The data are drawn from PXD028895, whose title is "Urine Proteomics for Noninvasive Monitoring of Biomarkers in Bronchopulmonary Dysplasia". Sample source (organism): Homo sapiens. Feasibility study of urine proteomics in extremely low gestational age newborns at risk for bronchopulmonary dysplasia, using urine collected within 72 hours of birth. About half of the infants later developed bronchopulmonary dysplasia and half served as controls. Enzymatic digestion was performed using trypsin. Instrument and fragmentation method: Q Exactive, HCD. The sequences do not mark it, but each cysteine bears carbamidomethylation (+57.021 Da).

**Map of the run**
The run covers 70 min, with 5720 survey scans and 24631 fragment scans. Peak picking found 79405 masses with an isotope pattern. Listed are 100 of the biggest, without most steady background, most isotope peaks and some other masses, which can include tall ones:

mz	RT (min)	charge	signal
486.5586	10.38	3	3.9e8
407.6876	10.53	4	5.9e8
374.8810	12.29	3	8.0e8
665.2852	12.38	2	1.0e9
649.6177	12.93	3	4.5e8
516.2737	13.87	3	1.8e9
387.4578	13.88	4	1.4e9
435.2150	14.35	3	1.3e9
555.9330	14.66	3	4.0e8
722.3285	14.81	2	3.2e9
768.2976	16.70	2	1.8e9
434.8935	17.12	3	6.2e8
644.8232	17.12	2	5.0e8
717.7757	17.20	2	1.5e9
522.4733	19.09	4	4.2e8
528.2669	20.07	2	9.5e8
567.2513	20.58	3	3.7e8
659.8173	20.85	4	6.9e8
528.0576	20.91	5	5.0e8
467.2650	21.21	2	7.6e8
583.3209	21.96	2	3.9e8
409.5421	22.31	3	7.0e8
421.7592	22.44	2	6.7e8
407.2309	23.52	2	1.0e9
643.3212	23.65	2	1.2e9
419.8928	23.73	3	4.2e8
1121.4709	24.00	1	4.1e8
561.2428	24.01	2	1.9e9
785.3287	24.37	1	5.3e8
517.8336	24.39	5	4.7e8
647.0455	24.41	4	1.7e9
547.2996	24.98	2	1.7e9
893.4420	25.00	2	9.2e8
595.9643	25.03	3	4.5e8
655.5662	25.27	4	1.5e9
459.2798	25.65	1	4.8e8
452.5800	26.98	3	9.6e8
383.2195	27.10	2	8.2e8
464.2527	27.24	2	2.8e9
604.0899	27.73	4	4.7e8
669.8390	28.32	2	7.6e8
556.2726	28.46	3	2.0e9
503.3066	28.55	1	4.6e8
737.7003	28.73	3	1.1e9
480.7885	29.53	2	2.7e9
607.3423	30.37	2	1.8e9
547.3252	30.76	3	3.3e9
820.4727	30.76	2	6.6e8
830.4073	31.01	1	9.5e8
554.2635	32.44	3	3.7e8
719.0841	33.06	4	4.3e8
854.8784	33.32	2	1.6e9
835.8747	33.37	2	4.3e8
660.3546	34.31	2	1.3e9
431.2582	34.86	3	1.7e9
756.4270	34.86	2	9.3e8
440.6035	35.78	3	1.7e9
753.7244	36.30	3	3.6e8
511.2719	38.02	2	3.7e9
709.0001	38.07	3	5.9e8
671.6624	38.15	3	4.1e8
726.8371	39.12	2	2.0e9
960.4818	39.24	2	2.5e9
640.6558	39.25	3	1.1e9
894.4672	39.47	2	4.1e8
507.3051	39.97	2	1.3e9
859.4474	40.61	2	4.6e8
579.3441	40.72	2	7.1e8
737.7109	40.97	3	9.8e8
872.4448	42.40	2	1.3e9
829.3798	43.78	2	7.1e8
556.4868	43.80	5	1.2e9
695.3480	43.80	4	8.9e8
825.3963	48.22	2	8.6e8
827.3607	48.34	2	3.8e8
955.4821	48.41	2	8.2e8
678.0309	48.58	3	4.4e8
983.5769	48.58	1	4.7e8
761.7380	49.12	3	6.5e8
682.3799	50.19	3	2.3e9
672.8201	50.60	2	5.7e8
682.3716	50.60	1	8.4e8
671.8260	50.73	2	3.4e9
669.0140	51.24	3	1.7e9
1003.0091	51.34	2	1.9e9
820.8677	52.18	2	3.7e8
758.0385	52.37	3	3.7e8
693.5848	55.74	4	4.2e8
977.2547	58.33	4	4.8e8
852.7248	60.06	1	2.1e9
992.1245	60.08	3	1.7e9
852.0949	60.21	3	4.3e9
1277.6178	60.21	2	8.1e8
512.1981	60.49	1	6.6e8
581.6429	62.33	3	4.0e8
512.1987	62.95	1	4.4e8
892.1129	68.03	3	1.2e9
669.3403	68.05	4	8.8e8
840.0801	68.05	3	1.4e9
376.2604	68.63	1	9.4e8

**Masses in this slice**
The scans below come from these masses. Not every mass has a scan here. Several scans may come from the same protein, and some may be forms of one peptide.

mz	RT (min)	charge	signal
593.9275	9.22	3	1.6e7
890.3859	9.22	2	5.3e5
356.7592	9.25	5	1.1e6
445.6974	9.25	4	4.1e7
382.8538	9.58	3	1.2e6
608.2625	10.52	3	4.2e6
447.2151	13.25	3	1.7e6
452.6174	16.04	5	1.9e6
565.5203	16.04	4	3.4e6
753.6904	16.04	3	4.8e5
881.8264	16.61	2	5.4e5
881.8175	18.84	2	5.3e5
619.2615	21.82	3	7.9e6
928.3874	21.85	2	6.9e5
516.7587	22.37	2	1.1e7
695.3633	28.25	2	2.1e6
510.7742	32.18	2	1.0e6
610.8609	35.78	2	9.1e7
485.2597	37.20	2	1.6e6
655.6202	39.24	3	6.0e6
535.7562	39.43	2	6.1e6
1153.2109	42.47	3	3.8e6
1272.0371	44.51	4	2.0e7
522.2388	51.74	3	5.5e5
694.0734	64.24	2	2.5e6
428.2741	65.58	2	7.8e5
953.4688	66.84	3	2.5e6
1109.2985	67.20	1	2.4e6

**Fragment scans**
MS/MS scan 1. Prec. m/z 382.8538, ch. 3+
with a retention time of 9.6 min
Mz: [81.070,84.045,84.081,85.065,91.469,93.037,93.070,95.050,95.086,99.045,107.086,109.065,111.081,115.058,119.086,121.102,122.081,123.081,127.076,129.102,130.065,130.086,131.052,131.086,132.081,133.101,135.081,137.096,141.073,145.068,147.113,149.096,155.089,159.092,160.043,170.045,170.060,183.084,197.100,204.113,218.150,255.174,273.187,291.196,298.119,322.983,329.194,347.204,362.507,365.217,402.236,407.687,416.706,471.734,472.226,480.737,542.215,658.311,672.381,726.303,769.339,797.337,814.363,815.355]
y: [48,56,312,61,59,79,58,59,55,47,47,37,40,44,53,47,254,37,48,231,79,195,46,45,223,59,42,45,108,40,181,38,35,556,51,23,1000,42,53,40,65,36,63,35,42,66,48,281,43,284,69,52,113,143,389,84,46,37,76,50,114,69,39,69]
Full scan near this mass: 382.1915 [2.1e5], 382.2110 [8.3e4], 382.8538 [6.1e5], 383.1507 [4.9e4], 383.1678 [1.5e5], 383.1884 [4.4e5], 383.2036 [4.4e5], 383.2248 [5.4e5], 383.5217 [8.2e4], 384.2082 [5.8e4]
Annotated peaks:
147.11,y(1) +K
218.15,y(2) +A
402.24,y(4) +PS
672.38,y(6) +NR
416.71,y(7)^2+ +C
480.74,y(8)^2+ +Q
129.10,y(1)-18
130.09,y(1)-17
471.73,y(8)-18^2+
472.23,y(8)-17^2+
298.12,b(2)-17
84.05,imm Q-17
84.08,imm K-17
159.09,imm W
Peptide call: WQCNRPSAK
Confidence: near certain
From: Ephrin-A1 (EFNA1, P20827)

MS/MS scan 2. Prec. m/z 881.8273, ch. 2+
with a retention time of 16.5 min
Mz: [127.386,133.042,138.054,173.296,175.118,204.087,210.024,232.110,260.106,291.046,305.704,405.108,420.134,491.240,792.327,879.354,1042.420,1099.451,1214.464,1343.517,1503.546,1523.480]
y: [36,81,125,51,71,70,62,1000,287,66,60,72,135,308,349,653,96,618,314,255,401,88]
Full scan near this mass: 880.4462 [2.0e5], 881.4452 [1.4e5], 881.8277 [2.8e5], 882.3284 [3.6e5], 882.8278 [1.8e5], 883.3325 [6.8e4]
Annotated peaks:
175.12,y(1) +R
491.24,y(4) +CGV
792.33,y(7) +GED
879.35,y(8) +S
1042.42,y(9) +Y
1099.45,y(10) +G
1214.46,y(11) +D
1343.52,y(12) +E
1503.55,y(13) +C
260.11,b(2) +CV
420.13,b(3) +C
133.04,a(1)
232.11,a(2)
405.11,CED internal
Peptide call: CVCEDGYSGEDCGVR
Confidence: near certain
From: Tenascin-X (TNXB, P22105)

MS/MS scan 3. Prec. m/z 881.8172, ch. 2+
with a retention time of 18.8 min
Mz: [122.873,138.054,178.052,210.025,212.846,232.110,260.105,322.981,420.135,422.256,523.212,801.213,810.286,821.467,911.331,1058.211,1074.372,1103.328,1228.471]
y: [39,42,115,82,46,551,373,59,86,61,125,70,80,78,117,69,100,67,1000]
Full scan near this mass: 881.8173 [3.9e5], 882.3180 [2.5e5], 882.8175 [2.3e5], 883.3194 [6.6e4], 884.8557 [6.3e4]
Annotated peaks:
523.21,y(4)
810.29,y(7) +GDD
911.33,y(8) +T
1228.47,y(11) +PGY
260.11,b(2) +CV
420.14,b(3) +C
232.11,a(2)
Peptide call: CVCDPGYTGDDCGMR
Confidence: very likely
From: Tenascin-X (TNXB, P22105)

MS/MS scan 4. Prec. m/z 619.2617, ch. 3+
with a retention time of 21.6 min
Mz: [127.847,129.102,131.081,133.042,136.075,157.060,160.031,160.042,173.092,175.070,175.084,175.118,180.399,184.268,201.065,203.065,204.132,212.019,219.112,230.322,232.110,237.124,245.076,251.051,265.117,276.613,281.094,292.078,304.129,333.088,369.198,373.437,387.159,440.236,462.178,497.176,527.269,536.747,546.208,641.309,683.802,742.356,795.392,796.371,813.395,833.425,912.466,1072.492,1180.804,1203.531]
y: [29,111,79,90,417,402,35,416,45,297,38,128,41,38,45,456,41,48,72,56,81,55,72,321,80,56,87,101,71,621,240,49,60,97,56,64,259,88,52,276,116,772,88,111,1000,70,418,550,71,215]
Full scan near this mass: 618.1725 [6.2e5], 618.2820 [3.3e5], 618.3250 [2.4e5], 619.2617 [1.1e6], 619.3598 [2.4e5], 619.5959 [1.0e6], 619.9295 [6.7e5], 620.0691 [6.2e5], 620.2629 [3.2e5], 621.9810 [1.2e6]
Annotated peaks:
175.12,y(1) +R
369.20,y(3) +GH
440.24,y(4) +A
527.27,y(5) +S
641.31,y(6) +N
742.36,y(7) +T
813.40,y(8) +A
912.47,y(9) +V
1072.49,y(10) +C
536.75,y(10)^2+
1203.53,y(11) +M
683.80,y(12)^2+ +Y
203.07,b(2) +SD
795.39,y(8)-18
796.37,y(8)-17
175.07,a(2)
173.09,AT internal
237.12,TY-28 internal
245.08,DE internal
265.12,TY internal
292.08,MC internal
133.04,imm C(cam)
136.08,imm Y
Peptide call: SDEGTYMCVATNSAGHR
Confidence: near certain
From: Roundabout homolog 4 (ROBO4, Q8WZ75)

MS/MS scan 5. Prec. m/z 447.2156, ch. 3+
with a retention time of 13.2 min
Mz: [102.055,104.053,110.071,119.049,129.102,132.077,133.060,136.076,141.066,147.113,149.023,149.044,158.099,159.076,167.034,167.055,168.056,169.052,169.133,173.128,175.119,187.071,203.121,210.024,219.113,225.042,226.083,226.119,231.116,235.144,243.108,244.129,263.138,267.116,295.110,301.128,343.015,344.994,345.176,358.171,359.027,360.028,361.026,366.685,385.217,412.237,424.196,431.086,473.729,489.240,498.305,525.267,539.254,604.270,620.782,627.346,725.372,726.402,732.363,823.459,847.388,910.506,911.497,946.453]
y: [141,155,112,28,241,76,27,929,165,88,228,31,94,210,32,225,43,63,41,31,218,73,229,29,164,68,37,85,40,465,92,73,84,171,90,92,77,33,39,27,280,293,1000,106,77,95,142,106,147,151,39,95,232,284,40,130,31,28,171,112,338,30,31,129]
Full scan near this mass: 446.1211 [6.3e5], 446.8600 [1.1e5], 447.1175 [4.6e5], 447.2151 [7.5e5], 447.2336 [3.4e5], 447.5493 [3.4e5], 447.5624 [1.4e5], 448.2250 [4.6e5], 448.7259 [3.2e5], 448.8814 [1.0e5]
Annotated peaks:
175.12,y(1) +R
489.24,y(4) +QAD
604.27,y(5) +D
732.36,y(6) +K
366.69,y(6)^2+
847.39,y(7) +D
424.20,y(7)^2+
946.45,y(8) +V
473.73,y(8)^2+
539.25,y(9)^2+ +M
620.78,y(10)^2+ +Y
263.14,b(2) +VY
358.17,y(6)-17^2+
235.14,a(2)
104.05,imm M
136.08,imm Y
Peptide call: VYMVDKDQADR
Confidence: near certain
From: Ephrin-B2 (EFNB2, P52799)

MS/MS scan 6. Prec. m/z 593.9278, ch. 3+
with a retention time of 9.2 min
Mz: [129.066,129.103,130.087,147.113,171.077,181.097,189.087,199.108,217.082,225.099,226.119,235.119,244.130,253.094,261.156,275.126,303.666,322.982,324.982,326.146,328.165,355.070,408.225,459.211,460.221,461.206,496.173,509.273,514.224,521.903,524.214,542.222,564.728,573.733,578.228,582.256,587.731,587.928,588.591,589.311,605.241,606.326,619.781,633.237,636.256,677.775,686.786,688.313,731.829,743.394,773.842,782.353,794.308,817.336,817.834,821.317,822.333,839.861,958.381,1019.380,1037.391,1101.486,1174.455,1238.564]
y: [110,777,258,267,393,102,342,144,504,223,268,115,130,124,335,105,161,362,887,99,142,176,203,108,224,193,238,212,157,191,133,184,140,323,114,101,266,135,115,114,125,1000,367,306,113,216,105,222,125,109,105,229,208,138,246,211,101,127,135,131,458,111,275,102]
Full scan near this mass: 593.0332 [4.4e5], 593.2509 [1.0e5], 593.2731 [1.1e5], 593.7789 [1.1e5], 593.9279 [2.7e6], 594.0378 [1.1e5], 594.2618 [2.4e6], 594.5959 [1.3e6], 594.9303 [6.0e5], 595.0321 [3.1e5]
Annotated peaks:
147.11,y(1) +K
261.16,y(2) +N
408.23,y(3) +F
509.27,y(4) +T
606.33,y(5) +P
303.67,y(5)^2+
1238.56,y(10)
619.78,y(10)^2+
688.31,y(11)^2+ +H
731.83,y(12)^2+ +S
782.35,y(13)^2+ +T
521.90,y(13)^3+
839.86,y(14)^2+ +D
217.08,b(2) +TD
542.22,b(5) +TSH
794.31,b(7) +HD
1037.39,b(9) +QD
1174.46,b(10) +H
587.73,b(10)^2+
636.26,b(11)^2+ +P
686.79,b(12)^2+ +T
817.34,b(14)^2+ +FN
129.10,y(1)-18
130.09,y(1)-17
244.13,y(2)-17
773.84,y(13)-17^2+
524.21,b(5)-18
1019.38,b(9)-18
677.78,b(12)-18^2+
189.09,a(2)
514.22,a(5)
587.93,precursor-18^3+
181.10,PT-18 internal
199.11,PT internal
225.10,SH internal
235.12,HP internal
253.09,HD internal
275.13,HH internal
326.15,TSH internal
460.22,PTFN internal
817.83,b(14)^2+ 13C
Peptide call: TDTSHHDQDHPTFNK
Confidence: near certain
From: Alpha-1-antitrypsin (SERPINA1, P01009)

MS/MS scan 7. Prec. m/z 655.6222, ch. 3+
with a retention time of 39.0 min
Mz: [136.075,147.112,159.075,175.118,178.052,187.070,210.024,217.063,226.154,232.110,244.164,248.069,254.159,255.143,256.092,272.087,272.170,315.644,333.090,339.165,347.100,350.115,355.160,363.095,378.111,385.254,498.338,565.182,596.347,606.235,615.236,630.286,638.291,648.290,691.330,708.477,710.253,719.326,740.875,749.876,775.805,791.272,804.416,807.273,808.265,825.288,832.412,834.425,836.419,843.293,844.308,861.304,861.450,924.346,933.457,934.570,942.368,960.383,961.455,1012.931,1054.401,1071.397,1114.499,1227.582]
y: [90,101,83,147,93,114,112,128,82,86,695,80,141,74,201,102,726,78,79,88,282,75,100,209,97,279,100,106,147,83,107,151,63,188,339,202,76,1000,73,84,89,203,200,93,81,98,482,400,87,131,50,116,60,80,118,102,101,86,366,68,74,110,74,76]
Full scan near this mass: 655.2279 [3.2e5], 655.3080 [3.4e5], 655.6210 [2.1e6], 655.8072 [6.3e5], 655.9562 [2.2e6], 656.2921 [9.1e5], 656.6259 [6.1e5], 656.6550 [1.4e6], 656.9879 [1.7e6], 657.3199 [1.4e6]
Annotated peaks:
147.11,y(1) +K
244.16,y(2) +P
648.29,y(6)
159.08,b(2) +AS
226.15,y(2)-18
630.29,y(6)-18
315.64,y(6)-18^2+
Peptide call: ASPVGSDSSSIPDDMGSEPK via the M+2 peak
Confidence: toss-up
From: Zinc finger homeobox protein 4 (ZFHX4, Q86UP3), if the peptide is right

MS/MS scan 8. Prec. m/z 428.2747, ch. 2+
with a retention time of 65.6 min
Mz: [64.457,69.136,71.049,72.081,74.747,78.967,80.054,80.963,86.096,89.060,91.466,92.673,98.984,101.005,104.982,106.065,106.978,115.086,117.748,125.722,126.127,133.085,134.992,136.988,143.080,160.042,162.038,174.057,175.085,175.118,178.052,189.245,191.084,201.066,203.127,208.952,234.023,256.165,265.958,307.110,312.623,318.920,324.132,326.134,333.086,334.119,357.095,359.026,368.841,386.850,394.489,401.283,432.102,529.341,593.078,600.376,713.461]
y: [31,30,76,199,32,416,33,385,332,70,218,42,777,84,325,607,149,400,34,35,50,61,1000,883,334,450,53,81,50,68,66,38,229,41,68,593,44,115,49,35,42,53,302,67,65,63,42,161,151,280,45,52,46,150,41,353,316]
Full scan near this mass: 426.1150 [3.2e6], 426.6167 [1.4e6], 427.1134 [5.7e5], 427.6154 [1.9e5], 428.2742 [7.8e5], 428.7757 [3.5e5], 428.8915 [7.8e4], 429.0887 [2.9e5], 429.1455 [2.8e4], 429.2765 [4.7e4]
Annotated peaks:
175.12,y(1) +R
529.34,y(4) +LLQ
600.38,y(5) +A
713.46,y(6) +L
143.08,b(2) +AA
256.17,b(3) +L
115.09,a(2)
86.10,imm L/I
Peptide call: AALALLQR
Confidence: very likely
From: Frizzled-8 (FZD8, Q9H461)

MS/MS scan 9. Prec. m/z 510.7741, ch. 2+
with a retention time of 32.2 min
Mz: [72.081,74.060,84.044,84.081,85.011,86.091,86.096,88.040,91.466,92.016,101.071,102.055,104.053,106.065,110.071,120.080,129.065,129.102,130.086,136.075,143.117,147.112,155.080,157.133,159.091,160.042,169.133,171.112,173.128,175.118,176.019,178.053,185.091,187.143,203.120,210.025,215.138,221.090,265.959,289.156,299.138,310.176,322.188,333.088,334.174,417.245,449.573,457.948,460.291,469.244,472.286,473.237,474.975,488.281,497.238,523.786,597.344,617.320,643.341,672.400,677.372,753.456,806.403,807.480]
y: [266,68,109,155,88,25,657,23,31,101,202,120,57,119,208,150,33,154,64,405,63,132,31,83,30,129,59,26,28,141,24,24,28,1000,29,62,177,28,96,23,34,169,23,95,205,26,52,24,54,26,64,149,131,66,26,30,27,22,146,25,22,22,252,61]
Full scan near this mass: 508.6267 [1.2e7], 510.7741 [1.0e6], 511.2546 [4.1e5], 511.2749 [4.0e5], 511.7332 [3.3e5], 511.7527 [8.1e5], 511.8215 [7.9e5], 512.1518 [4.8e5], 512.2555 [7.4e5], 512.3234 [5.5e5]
Annotated peaks:
147.11,y(1) +K
310.18,y(2) +Y
473.24,y(3) +Y
643.34,y(5) +GI
806.40,y(6) +Y
215.14,b(2) +TL
129.10,y(1)-18
130.09,y(1)-17
74.06,a(1)
187.14,a(2)
143.12,GI-28 internal
171.11,GI internal
221.09,YG internal
334.17,LYG internal
497.24,YGIY internal
84.08,imm K-17
86.10,imm L/I
136.08,imm Y
Peptide call: TLYGIYYK
Confidence: near certain
From: Colipase (CLPS, P04118)

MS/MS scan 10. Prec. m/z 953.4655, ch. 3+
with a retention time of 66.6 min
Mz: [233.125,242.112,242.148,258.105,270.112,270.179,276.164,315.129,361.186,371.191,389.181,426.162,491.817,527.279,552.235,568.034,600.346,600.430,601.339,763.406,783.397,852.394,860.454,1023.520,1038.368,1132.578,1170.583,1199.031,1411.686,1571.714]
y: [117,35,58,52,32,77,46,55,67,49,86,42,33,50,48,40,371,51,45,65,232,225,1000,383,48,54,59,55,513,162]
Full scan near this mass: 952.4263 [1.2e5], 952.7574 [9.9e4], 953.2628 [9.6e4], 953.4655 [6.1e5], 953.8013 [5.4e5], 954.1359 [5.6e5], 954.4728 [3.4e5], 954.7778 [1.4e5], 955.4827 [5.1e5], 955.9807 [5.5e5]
Annotated peaks:
276.16,y(2) +TR
600.35,y(5) +PVQ
763.41,y(6) +Y
860.45,y(7) +P
1023.52,y(8) +Y
1170.58,y(9) +F
1411.69,y(12) +PSG
1571.71,y(13) +C
270.18,b(2) +(+43.01)-LL
527.28,b(4) +QE
783.40,b(7) +GQA
242.11,PSG internal
242.15,LQ internal
258.11,QE internal
315.13,QEG internal
371.19,LQE internal
389.18,PSGF internal
Peptide call: (+43.01)-LLQEGQALEYVCPSGFYPYPVQTR
Confidence: long shot
From: Complement factor B (CFB, P00751), if the peptide is right

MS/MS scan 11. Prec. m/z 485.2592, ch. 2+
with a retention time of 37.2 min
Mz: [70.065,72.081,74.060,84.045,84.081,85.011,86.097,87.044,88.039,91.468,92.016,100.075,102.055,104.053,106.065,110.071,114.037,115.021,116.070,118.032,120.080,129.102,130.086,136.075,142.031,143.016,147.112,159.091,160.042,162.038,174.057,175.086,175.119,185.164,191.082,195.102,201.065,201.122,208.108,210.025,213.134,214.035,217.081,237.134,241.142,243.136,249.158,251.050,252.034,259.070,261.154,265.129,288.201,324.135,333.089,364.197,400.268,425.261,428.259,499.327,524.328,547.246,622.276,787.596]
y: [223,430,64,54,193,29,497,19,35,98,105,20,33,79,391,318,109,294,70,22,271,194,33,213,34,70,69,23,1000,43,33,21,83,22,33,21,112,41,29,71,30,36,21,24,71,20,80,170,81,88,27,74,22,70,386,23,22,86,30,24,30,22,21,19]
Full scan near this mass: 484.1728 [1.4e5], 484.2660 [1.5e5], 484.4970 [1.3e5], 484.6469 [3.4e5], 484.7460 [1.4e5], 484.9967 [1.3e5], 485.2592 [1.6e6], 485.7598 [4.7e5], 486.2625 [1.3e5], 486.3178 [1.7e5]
Annotated peaks:
175.12,y(1) +R
288.20,y(2) +L
425.26,y(3) +H
524.33,y(4) +V
72.08,imm V
84.08,imm K-17
86.10,imm L/I
88.04,imm D
110.07,imm H
Peptide call: KSDDVHLR
Confidence: very likely
From: Lysine-specific demethylase 2B (KDM2B, Q8NHM5)

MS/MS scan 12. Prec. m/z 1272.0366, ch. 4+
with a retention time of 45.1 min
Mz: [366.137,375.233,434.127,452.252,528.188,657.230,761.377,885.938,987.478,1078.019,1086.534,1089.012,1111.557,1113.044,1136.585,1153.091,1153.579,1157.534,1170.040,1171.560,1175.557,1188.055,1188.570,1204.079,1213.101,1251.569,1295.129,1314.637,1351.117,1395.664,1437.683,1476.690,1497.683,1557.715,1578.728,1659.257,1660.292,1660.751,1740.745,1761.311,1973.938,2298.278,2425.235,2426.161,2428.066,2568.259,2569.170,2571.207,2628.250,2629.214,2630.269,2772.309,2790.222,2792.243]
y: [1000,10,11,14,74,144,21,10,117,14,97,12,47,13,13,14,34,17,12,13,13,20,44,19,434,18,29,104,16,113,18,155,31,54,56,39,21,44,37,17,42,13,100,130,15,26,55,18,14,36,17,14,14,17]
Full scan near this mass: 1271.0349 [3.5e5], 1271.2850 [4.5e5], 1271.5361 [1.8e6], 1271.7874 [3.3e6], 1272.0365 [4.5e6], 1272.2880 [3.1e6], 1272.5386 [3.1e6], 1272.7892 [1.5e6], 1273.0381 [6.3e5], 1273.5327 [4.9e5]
Annotated peaks: none made
Peptide call: no confident match

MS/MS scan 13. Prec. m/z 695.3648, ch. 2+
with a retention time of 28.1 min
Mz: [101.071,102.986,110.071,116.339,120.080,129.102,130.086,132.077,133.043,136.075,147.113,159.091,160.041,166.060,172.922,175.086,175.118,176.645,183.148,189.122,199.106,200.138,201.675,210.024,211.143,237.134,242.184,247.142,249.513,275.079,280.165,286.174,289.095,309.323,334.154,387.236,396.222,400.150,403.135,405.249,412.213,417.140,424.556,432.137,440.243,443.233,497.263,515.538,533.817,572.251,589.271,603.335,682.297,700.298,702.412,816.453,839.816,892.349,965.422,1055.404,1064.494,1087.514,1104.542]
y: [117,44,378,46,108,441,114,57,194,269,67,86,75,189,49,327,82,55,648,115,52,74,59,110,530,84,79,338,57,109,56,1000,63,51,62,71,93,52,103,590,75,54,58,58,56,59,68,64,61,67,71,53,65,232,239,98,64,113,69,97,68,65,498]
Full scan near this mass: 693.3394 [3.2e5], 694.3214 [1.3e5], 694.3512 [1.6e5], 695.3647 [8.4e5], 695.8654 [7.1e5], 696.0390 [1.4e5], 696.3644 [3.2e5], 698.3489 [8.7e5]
Annotated peaks:
189.12,y(2) +LG
286.17,y(3) +P
242.18,b(2) +KI
405.25,b(3) +Y
702.41,b(6) +PTV
816.45,b(7) +N
1104.54,b(9) +CQ
396.22,y(4)-18
387.24,b(3)-18
1087.51,b(9)-17
403.14,NCQ internal
412.21,PTVN internal
700.30,PTVNCQ internal
101.07,imm Q
133.04,imm C(cam)
136.08,imm Y
Peptide call: KIYPTVNCQPLG
Confidence: near certain
From: Kininogen-1 (KNG1, P01042)

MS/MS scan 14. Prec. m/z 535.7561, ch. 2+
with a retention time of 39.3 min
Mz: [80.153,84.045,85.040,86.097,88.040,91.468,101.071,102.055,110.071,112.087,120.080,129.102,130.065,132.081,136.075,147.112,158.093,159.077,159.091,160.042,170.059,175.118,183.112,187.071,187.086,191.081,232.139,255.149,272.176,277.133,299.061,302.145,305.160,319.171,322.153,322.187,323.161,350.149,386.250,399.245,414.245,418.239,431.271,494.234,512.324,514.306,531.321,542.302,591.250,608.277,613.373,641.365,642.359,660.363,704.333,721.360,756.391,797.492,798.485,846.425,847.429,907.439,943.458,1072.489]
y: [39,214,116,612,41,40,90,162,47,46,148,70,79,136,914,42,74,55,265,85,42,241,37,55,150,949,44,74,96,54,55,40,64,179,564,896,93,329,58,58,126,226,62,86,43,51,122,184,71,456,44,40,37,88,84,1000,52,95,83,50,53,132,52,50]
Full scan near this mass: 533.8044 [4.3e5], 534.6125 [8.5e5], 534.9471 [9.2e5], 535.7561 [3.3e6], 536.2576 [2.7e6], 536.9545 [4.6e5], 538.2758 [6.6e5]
Annotated peaks:
175.12,y(1) +R
322.19,y(2) +F
494.23,y(4) +GD
608.28,y(5) +N
721.36,y(6) +L
907.44,y(7) +W
350.15,b(2) +YW
158.09,y(1)-17
305.16,y(2)-17
591.25,y(5)-17
704.33,y(6)-17
322.15,a(2)
86.10,imm L/I
88.04,imm D
112.09,imm R-17
120.08,imm F
136.08,imm Y
159.09,imm W
Peptide call: YWLNGDFR
Confidence: near certain
From: Hepatitis A virus cellular receptor 2 (HAVCR2, Q8TDQ0)

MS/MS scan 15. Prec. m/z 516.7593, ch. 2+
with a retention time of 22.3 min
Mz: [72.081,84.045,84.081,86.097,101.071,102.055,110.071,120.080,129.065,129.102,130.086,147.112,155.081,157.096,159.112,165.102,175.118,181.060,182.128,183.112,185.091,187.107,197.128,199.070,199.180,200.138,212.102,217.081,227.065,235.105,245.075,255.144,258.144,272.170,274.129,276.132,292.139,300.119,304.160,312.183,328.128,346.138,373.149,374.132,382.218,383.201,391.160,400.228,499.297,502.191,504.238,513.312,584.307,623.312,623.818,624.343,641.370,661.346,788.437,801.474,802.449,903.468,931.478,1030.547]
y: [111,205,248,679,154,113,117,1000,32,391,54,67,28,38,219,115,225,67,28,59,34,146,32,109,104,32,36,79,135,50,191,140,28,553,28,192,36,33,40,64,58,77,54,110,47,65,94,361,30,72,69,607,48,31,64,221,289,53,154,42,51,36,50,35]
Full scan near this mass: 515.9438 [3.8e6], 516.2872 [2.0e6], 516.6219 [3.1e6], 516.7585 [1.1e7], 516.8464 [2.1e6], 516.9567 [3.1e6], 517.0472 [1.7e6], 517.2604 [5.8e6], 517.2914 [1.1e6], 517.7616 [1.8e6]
Annotated peaks:
175.12,y(1) +R
272.17,y(2) +P
400.23,y(3) +Q
513.31,y(4) +I
641.37,y(5) +Q
788.44,y(6) +F
903.47,y(7) +D
245.08,b(2) +ED
255.14,y(2)-17
382.22,y(3)-18
383.20,y(3)-17
624.34,y(5)-17
227.07,b(2)-18
374.13,b(3)-18
502.19,b(4)-18
102.06,a(1)
217.08,a(2)
276.13,FQ internal
391.16,DFQ internal
84.05,imm E-18
86.10,imm L/I
101.07,imm Q
120.08,imm F
Peptide call: EDFQIQPR
Confidence: near certain
From: Roundabout homolog 4 (ROBO4, Q8WZ75)

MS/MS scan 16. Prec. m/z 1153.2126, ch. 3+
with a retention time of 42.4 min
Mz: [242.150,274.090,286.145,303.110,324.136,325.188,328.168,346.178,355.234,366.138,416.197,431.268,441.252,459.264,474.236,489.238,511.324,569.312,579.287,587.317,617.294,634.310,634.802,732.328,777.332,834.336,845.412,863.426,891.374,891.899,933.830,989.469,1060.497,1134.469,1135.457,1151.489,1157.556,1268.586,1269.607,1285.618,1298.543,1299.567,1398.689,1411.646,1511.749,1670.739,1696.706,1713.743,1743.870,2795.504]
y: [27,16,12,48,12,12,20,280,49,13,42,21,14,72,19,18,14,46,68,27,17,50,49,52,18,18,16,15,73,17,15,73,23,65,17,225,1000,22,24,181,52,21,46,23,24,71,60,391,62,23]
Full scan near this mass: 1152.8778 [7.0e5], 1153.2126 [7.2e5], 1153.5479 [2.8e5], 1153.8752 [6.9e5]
Annotated peaks: none made
Peptide call: no reliable match

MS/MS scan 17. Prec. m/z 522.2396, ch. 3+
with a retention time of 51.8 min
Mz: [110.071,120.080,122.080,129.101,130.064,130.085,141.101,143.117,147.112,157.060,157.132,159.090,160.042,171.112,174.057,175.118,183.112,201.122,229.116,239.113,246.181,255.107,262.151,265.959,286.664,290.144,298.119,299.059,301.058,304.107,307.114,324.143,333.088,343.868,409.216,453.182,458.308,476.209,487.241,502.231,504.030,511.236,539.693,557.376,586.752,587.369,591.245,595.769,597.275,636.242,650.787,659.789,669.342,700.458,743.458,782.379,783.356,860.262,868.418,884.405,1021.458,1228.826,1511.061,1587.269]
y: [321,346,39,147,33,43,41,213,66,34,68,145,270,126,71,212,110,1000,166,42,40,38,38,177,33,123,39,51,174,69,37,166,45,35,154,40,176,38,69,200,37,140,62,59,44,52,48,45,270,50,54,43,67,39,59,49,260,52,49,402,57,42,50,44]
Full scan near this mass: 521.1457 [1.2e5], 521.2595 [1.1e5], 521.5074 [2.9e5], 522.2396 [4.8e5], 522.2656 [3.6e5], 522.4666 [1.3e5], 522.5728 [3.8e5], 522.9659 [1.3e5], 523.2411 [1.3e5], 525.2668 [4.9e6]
Annotated peaks:
175.12,y(1) +R
262.15,y(2) +S
409.22,y(3) +F
597.28,y(5) +GM
783.36,y(6) +W
884.41,y(7) +T
1021.46,y(8) +H
511.24,y(8)^2+
229.12,b(2) +DL
502.23,y(8)-18^2+
659.79,y(10)-18^2+
201.12,a(2)
239.11,HT internal
324.14,WH internal
453.18,EWH internal
110.07,imm H
120.08,imm F
159.09,imm W
Peptide call: DLEWHTWGMFSR
Confidence: near certain
From: Maltase-glucoamylase (MGAM, O43451)

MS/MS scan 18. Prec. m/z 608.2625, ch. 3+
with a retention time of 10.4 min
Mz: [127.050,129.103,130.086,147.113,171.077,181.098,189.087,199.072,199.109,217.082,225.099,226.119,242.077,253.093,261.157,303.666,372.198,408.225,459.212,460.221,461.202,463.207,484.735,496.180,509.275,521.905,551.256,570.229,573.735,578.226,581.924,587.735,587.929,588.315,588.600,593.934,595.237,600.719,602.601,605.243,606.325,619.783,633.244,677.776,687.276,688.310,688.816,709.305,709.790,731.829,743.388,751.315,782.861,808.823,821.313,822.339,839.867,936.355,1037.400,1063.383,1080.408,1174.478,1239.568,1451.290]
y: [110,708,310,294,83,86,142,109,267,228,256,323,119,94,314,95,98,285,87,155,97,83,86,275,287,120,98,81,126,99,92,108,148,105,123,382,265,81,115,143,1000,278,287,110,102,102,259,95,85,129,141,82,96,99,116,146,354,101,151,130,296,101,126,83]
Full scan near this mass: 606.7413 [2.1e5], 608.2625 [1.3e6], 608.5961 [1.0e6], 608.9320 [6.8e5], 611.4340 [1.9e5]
Compared with scan 6, the neutral mass is about 43.00 Da heavier. Recurring here: that scan's y(4), y(5), y(5)^2+, y(10)^2+, y(11)^2+, y(12)^2+, y(13)^3+ and y(14)^2+. Moved by the same mass: scan 6's b(9) to 1080.41.
Annotated peaks:
147.11,y(1) +K
261.16,y(2) +N
408.23,y(3) +F
509.28,y(4) +T
606.33,y(5) +P
303.67,y(5)^2+
743.39,y(6) +H
372.20,y(6)^2+
551.26,y(9)^2+ +DQD
619.78,y(10)^2+ +H
688.31,y(11)^2+ +H
731.83,y(12)^2+ +S
521.91,y(13)^3+ +T
839.87,y(14)^2+ +D
1080.41,b(9)
129.10,y(1)-18
130.09,y(1)-17
588.32,y(5)-18
484.74,y(8)-18^2+
242.08,b(2)-18
1063.38,b(9)-17
600.72,b(10)-17^2+
460.22,PTFN internal
463.21,TSHH internal
496.18,HDQD internal
Peptide call: (+43.01)-TDTSHHDQDHPTFNK
Confidence: very likely
From: Alpha-1-antitrypsin (SERPINA1, P01009)

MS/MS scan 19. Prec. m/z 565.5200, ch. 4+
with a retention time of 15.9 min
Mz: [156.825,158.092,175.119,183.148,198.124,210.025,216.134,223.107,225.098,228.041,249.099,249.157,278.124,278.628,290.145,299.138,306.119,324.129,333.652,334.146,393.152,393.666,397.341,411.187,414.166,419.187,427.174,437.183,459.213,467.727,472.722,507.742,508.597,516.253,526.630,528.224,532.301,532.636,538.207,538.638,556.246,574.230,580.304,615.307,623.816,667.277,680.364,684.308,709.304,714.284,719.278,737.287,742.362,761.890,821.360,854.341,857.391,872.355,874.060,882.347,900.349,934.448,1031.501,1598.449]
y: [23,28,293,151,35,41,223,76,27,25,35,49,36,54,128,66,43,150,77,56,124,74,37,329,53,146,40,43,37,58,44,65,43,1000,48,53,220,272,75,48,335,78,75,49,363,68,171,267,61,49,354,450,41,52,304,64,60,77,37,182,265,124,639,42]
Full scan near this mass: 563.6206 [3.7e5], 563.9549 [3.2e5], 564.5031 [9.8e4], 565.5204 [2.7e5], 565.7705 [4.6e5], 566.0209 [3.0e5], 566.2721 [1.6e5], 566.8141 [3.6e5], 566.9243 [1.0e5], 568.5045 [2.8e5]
Annotated peaks:
175.12,y(1) +R
290.15,y(2) +D
419.19,y(3) +E
556.25,y(4) +H
278.63,y(4)^2+
684.31,y(5) +Q
821.36,y(6) +H
411.19,y(6)^2+
934.45,y(7) +I
467.73,y(7)^2+
1031.50,y(8) +P
516.25,y(8)^2+
580.30,y(9)^2+ +K
623.82,y(10)^2+ +S
680.36,y(11)^2+ +I
761.89,y(12)^2+ +Y
324.13,b(3) +EGH
574.23,b(5) +SY
737.29,b(6) +Y
900.35,b(7) +Y
158.09,y(1)-17
667.28,y(5)-17
333.65,y(5)-18^2+
334.15,y(5)-17^2+
459.21,y(7)-17^2+
507.74,y(8)-17^2+
615.31,y(10)-17^2+
306.12,b(3)-18
393.15,b(4)-18
719.28,b(6)-18
882.35,b(7)-18
872.36,a(7)
198.12,SK-18 internal
216.13,SK internal
225.10,HS internal
414.17,SYY internal
742.36,PIHQHE internal
Peptide call: EGHSYYYISKPIHQHEDR
Confidence: near certain
From: Ephrin-A1 (EFNA1, P20827)

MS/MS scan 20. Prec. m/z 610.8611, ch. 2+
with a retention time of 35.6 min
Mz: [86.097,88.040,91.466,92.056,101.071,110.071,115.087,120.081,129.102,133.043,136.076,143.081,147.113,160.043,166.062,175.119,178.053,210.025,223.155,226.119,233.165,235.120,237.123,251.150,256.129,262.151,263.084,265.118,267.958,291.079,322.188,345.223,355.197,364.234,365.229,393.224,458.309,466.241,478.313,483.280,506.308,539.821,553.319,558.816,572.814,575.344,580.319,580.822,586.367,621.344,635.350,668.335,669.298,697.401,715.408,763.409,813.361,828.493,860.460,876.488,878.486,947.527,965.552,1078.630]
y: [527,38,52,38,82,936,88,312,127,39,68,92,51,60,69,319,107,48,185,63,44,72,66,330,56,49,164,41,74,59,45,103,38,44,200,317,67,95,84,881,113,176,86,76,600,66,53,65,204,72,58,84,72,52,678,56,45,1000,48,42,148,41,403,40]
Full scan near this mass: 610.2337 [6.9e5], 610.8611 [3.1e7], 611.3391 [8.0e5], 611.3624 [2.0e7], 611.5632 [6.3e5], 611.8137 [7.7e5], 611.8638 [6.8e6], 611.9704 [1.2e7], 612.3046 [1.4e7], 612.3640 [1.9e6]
Annotated peaks: none made
Peptide call: not identified

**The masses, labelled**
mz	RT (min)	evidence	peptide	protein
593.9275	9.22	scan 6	TDTSHHDQDHPTFNK	SERPINA1
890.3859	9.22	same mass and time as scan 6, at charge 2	TDTSHHDQDHPTFNK	SERPINA1
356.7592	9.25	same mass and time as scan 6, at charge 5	TDTSHHDQDHPTFNK	SERPINA1
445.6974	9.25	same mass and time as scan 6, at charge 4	TDTSHHDQDHPTFNK	SERPINA1
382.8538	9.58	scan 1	WQCNRPSAK	EFNA1
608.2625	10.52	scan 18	(+43.01)-TDTSHHDQDHPTFNK	SERPINA1
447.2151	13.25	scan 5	VYMVDKDQADR	EFNB2
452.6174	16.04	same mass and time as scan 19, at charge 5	EGHSYYYISKPIHQHEDR	EFNA1
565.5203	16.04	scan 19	EGHSYYYISKPIHQHEDR	EFNA1
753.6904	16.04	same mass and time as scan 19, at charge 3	EGHSYYYISKPIHQHEDR	EFNA1
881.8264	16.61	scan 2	CVCEDGYSGEDCGVR	TNXB
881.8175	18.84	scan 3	CVCDPGYTGDDCGMR	TNXB
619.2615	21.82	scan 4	SDEGTYMCVATNSAGHR	ROBO4
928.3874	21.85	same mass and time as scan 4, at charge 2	SDEGTYMCVATNSAGHR	ROBO4
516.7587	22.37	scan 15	EDFQIQPR	ROBO4
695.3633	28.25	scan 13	KIYPTVNCQPLG	KNG1
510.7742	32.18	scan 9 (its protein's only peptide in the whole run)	TLYGIYYK	CLPS (rests on one peptide)
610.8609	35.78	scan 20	unassigned	-
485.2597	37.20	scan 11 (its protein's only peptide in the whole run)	KSDDVHLR	KDM2B (rests on one peptide)
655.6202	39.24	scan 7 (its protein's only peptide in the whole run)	ASPVGSDSSSIPDDMGSEPK via the M+2 peak (only a guess)	ZFHX4, if the peptide is right (rests on one peptide)
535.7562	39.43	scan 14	YWLNGDFR	HAVCR2
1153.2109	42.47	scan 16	unassigned	-
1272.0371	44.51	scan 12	unassigned	-
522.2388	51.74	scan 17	DLEWHTWGMFSR	MGAM
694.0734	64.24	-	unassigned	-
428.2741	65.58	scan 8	AALALLQR	FZD8
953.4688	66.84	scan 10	(+43.01)-LLQEGQALEYVCPSGFYPYPVQTR (only a guess)	CFB, if the peptide is right
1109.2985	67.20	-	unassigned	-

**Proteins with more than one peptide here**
- Scans 1 and 19: 2 peptides of Ephrin-A1 (EFNA1, P20827). These scans cover residues 90-98 and 122-139 of its 205 residues.
- Scans 2 and 3: 2 peptides of Tenascin-X (TNXB, P22105). These scans cover residues 264-278 and 574-588 of its 4244 residues.
- Scans 4 and 15: 2 peptides of Roundabout homolog 4 (ROBO4, Q8WZ75). These scans cover residues 137-144 and 200-216 of its 1007 residues.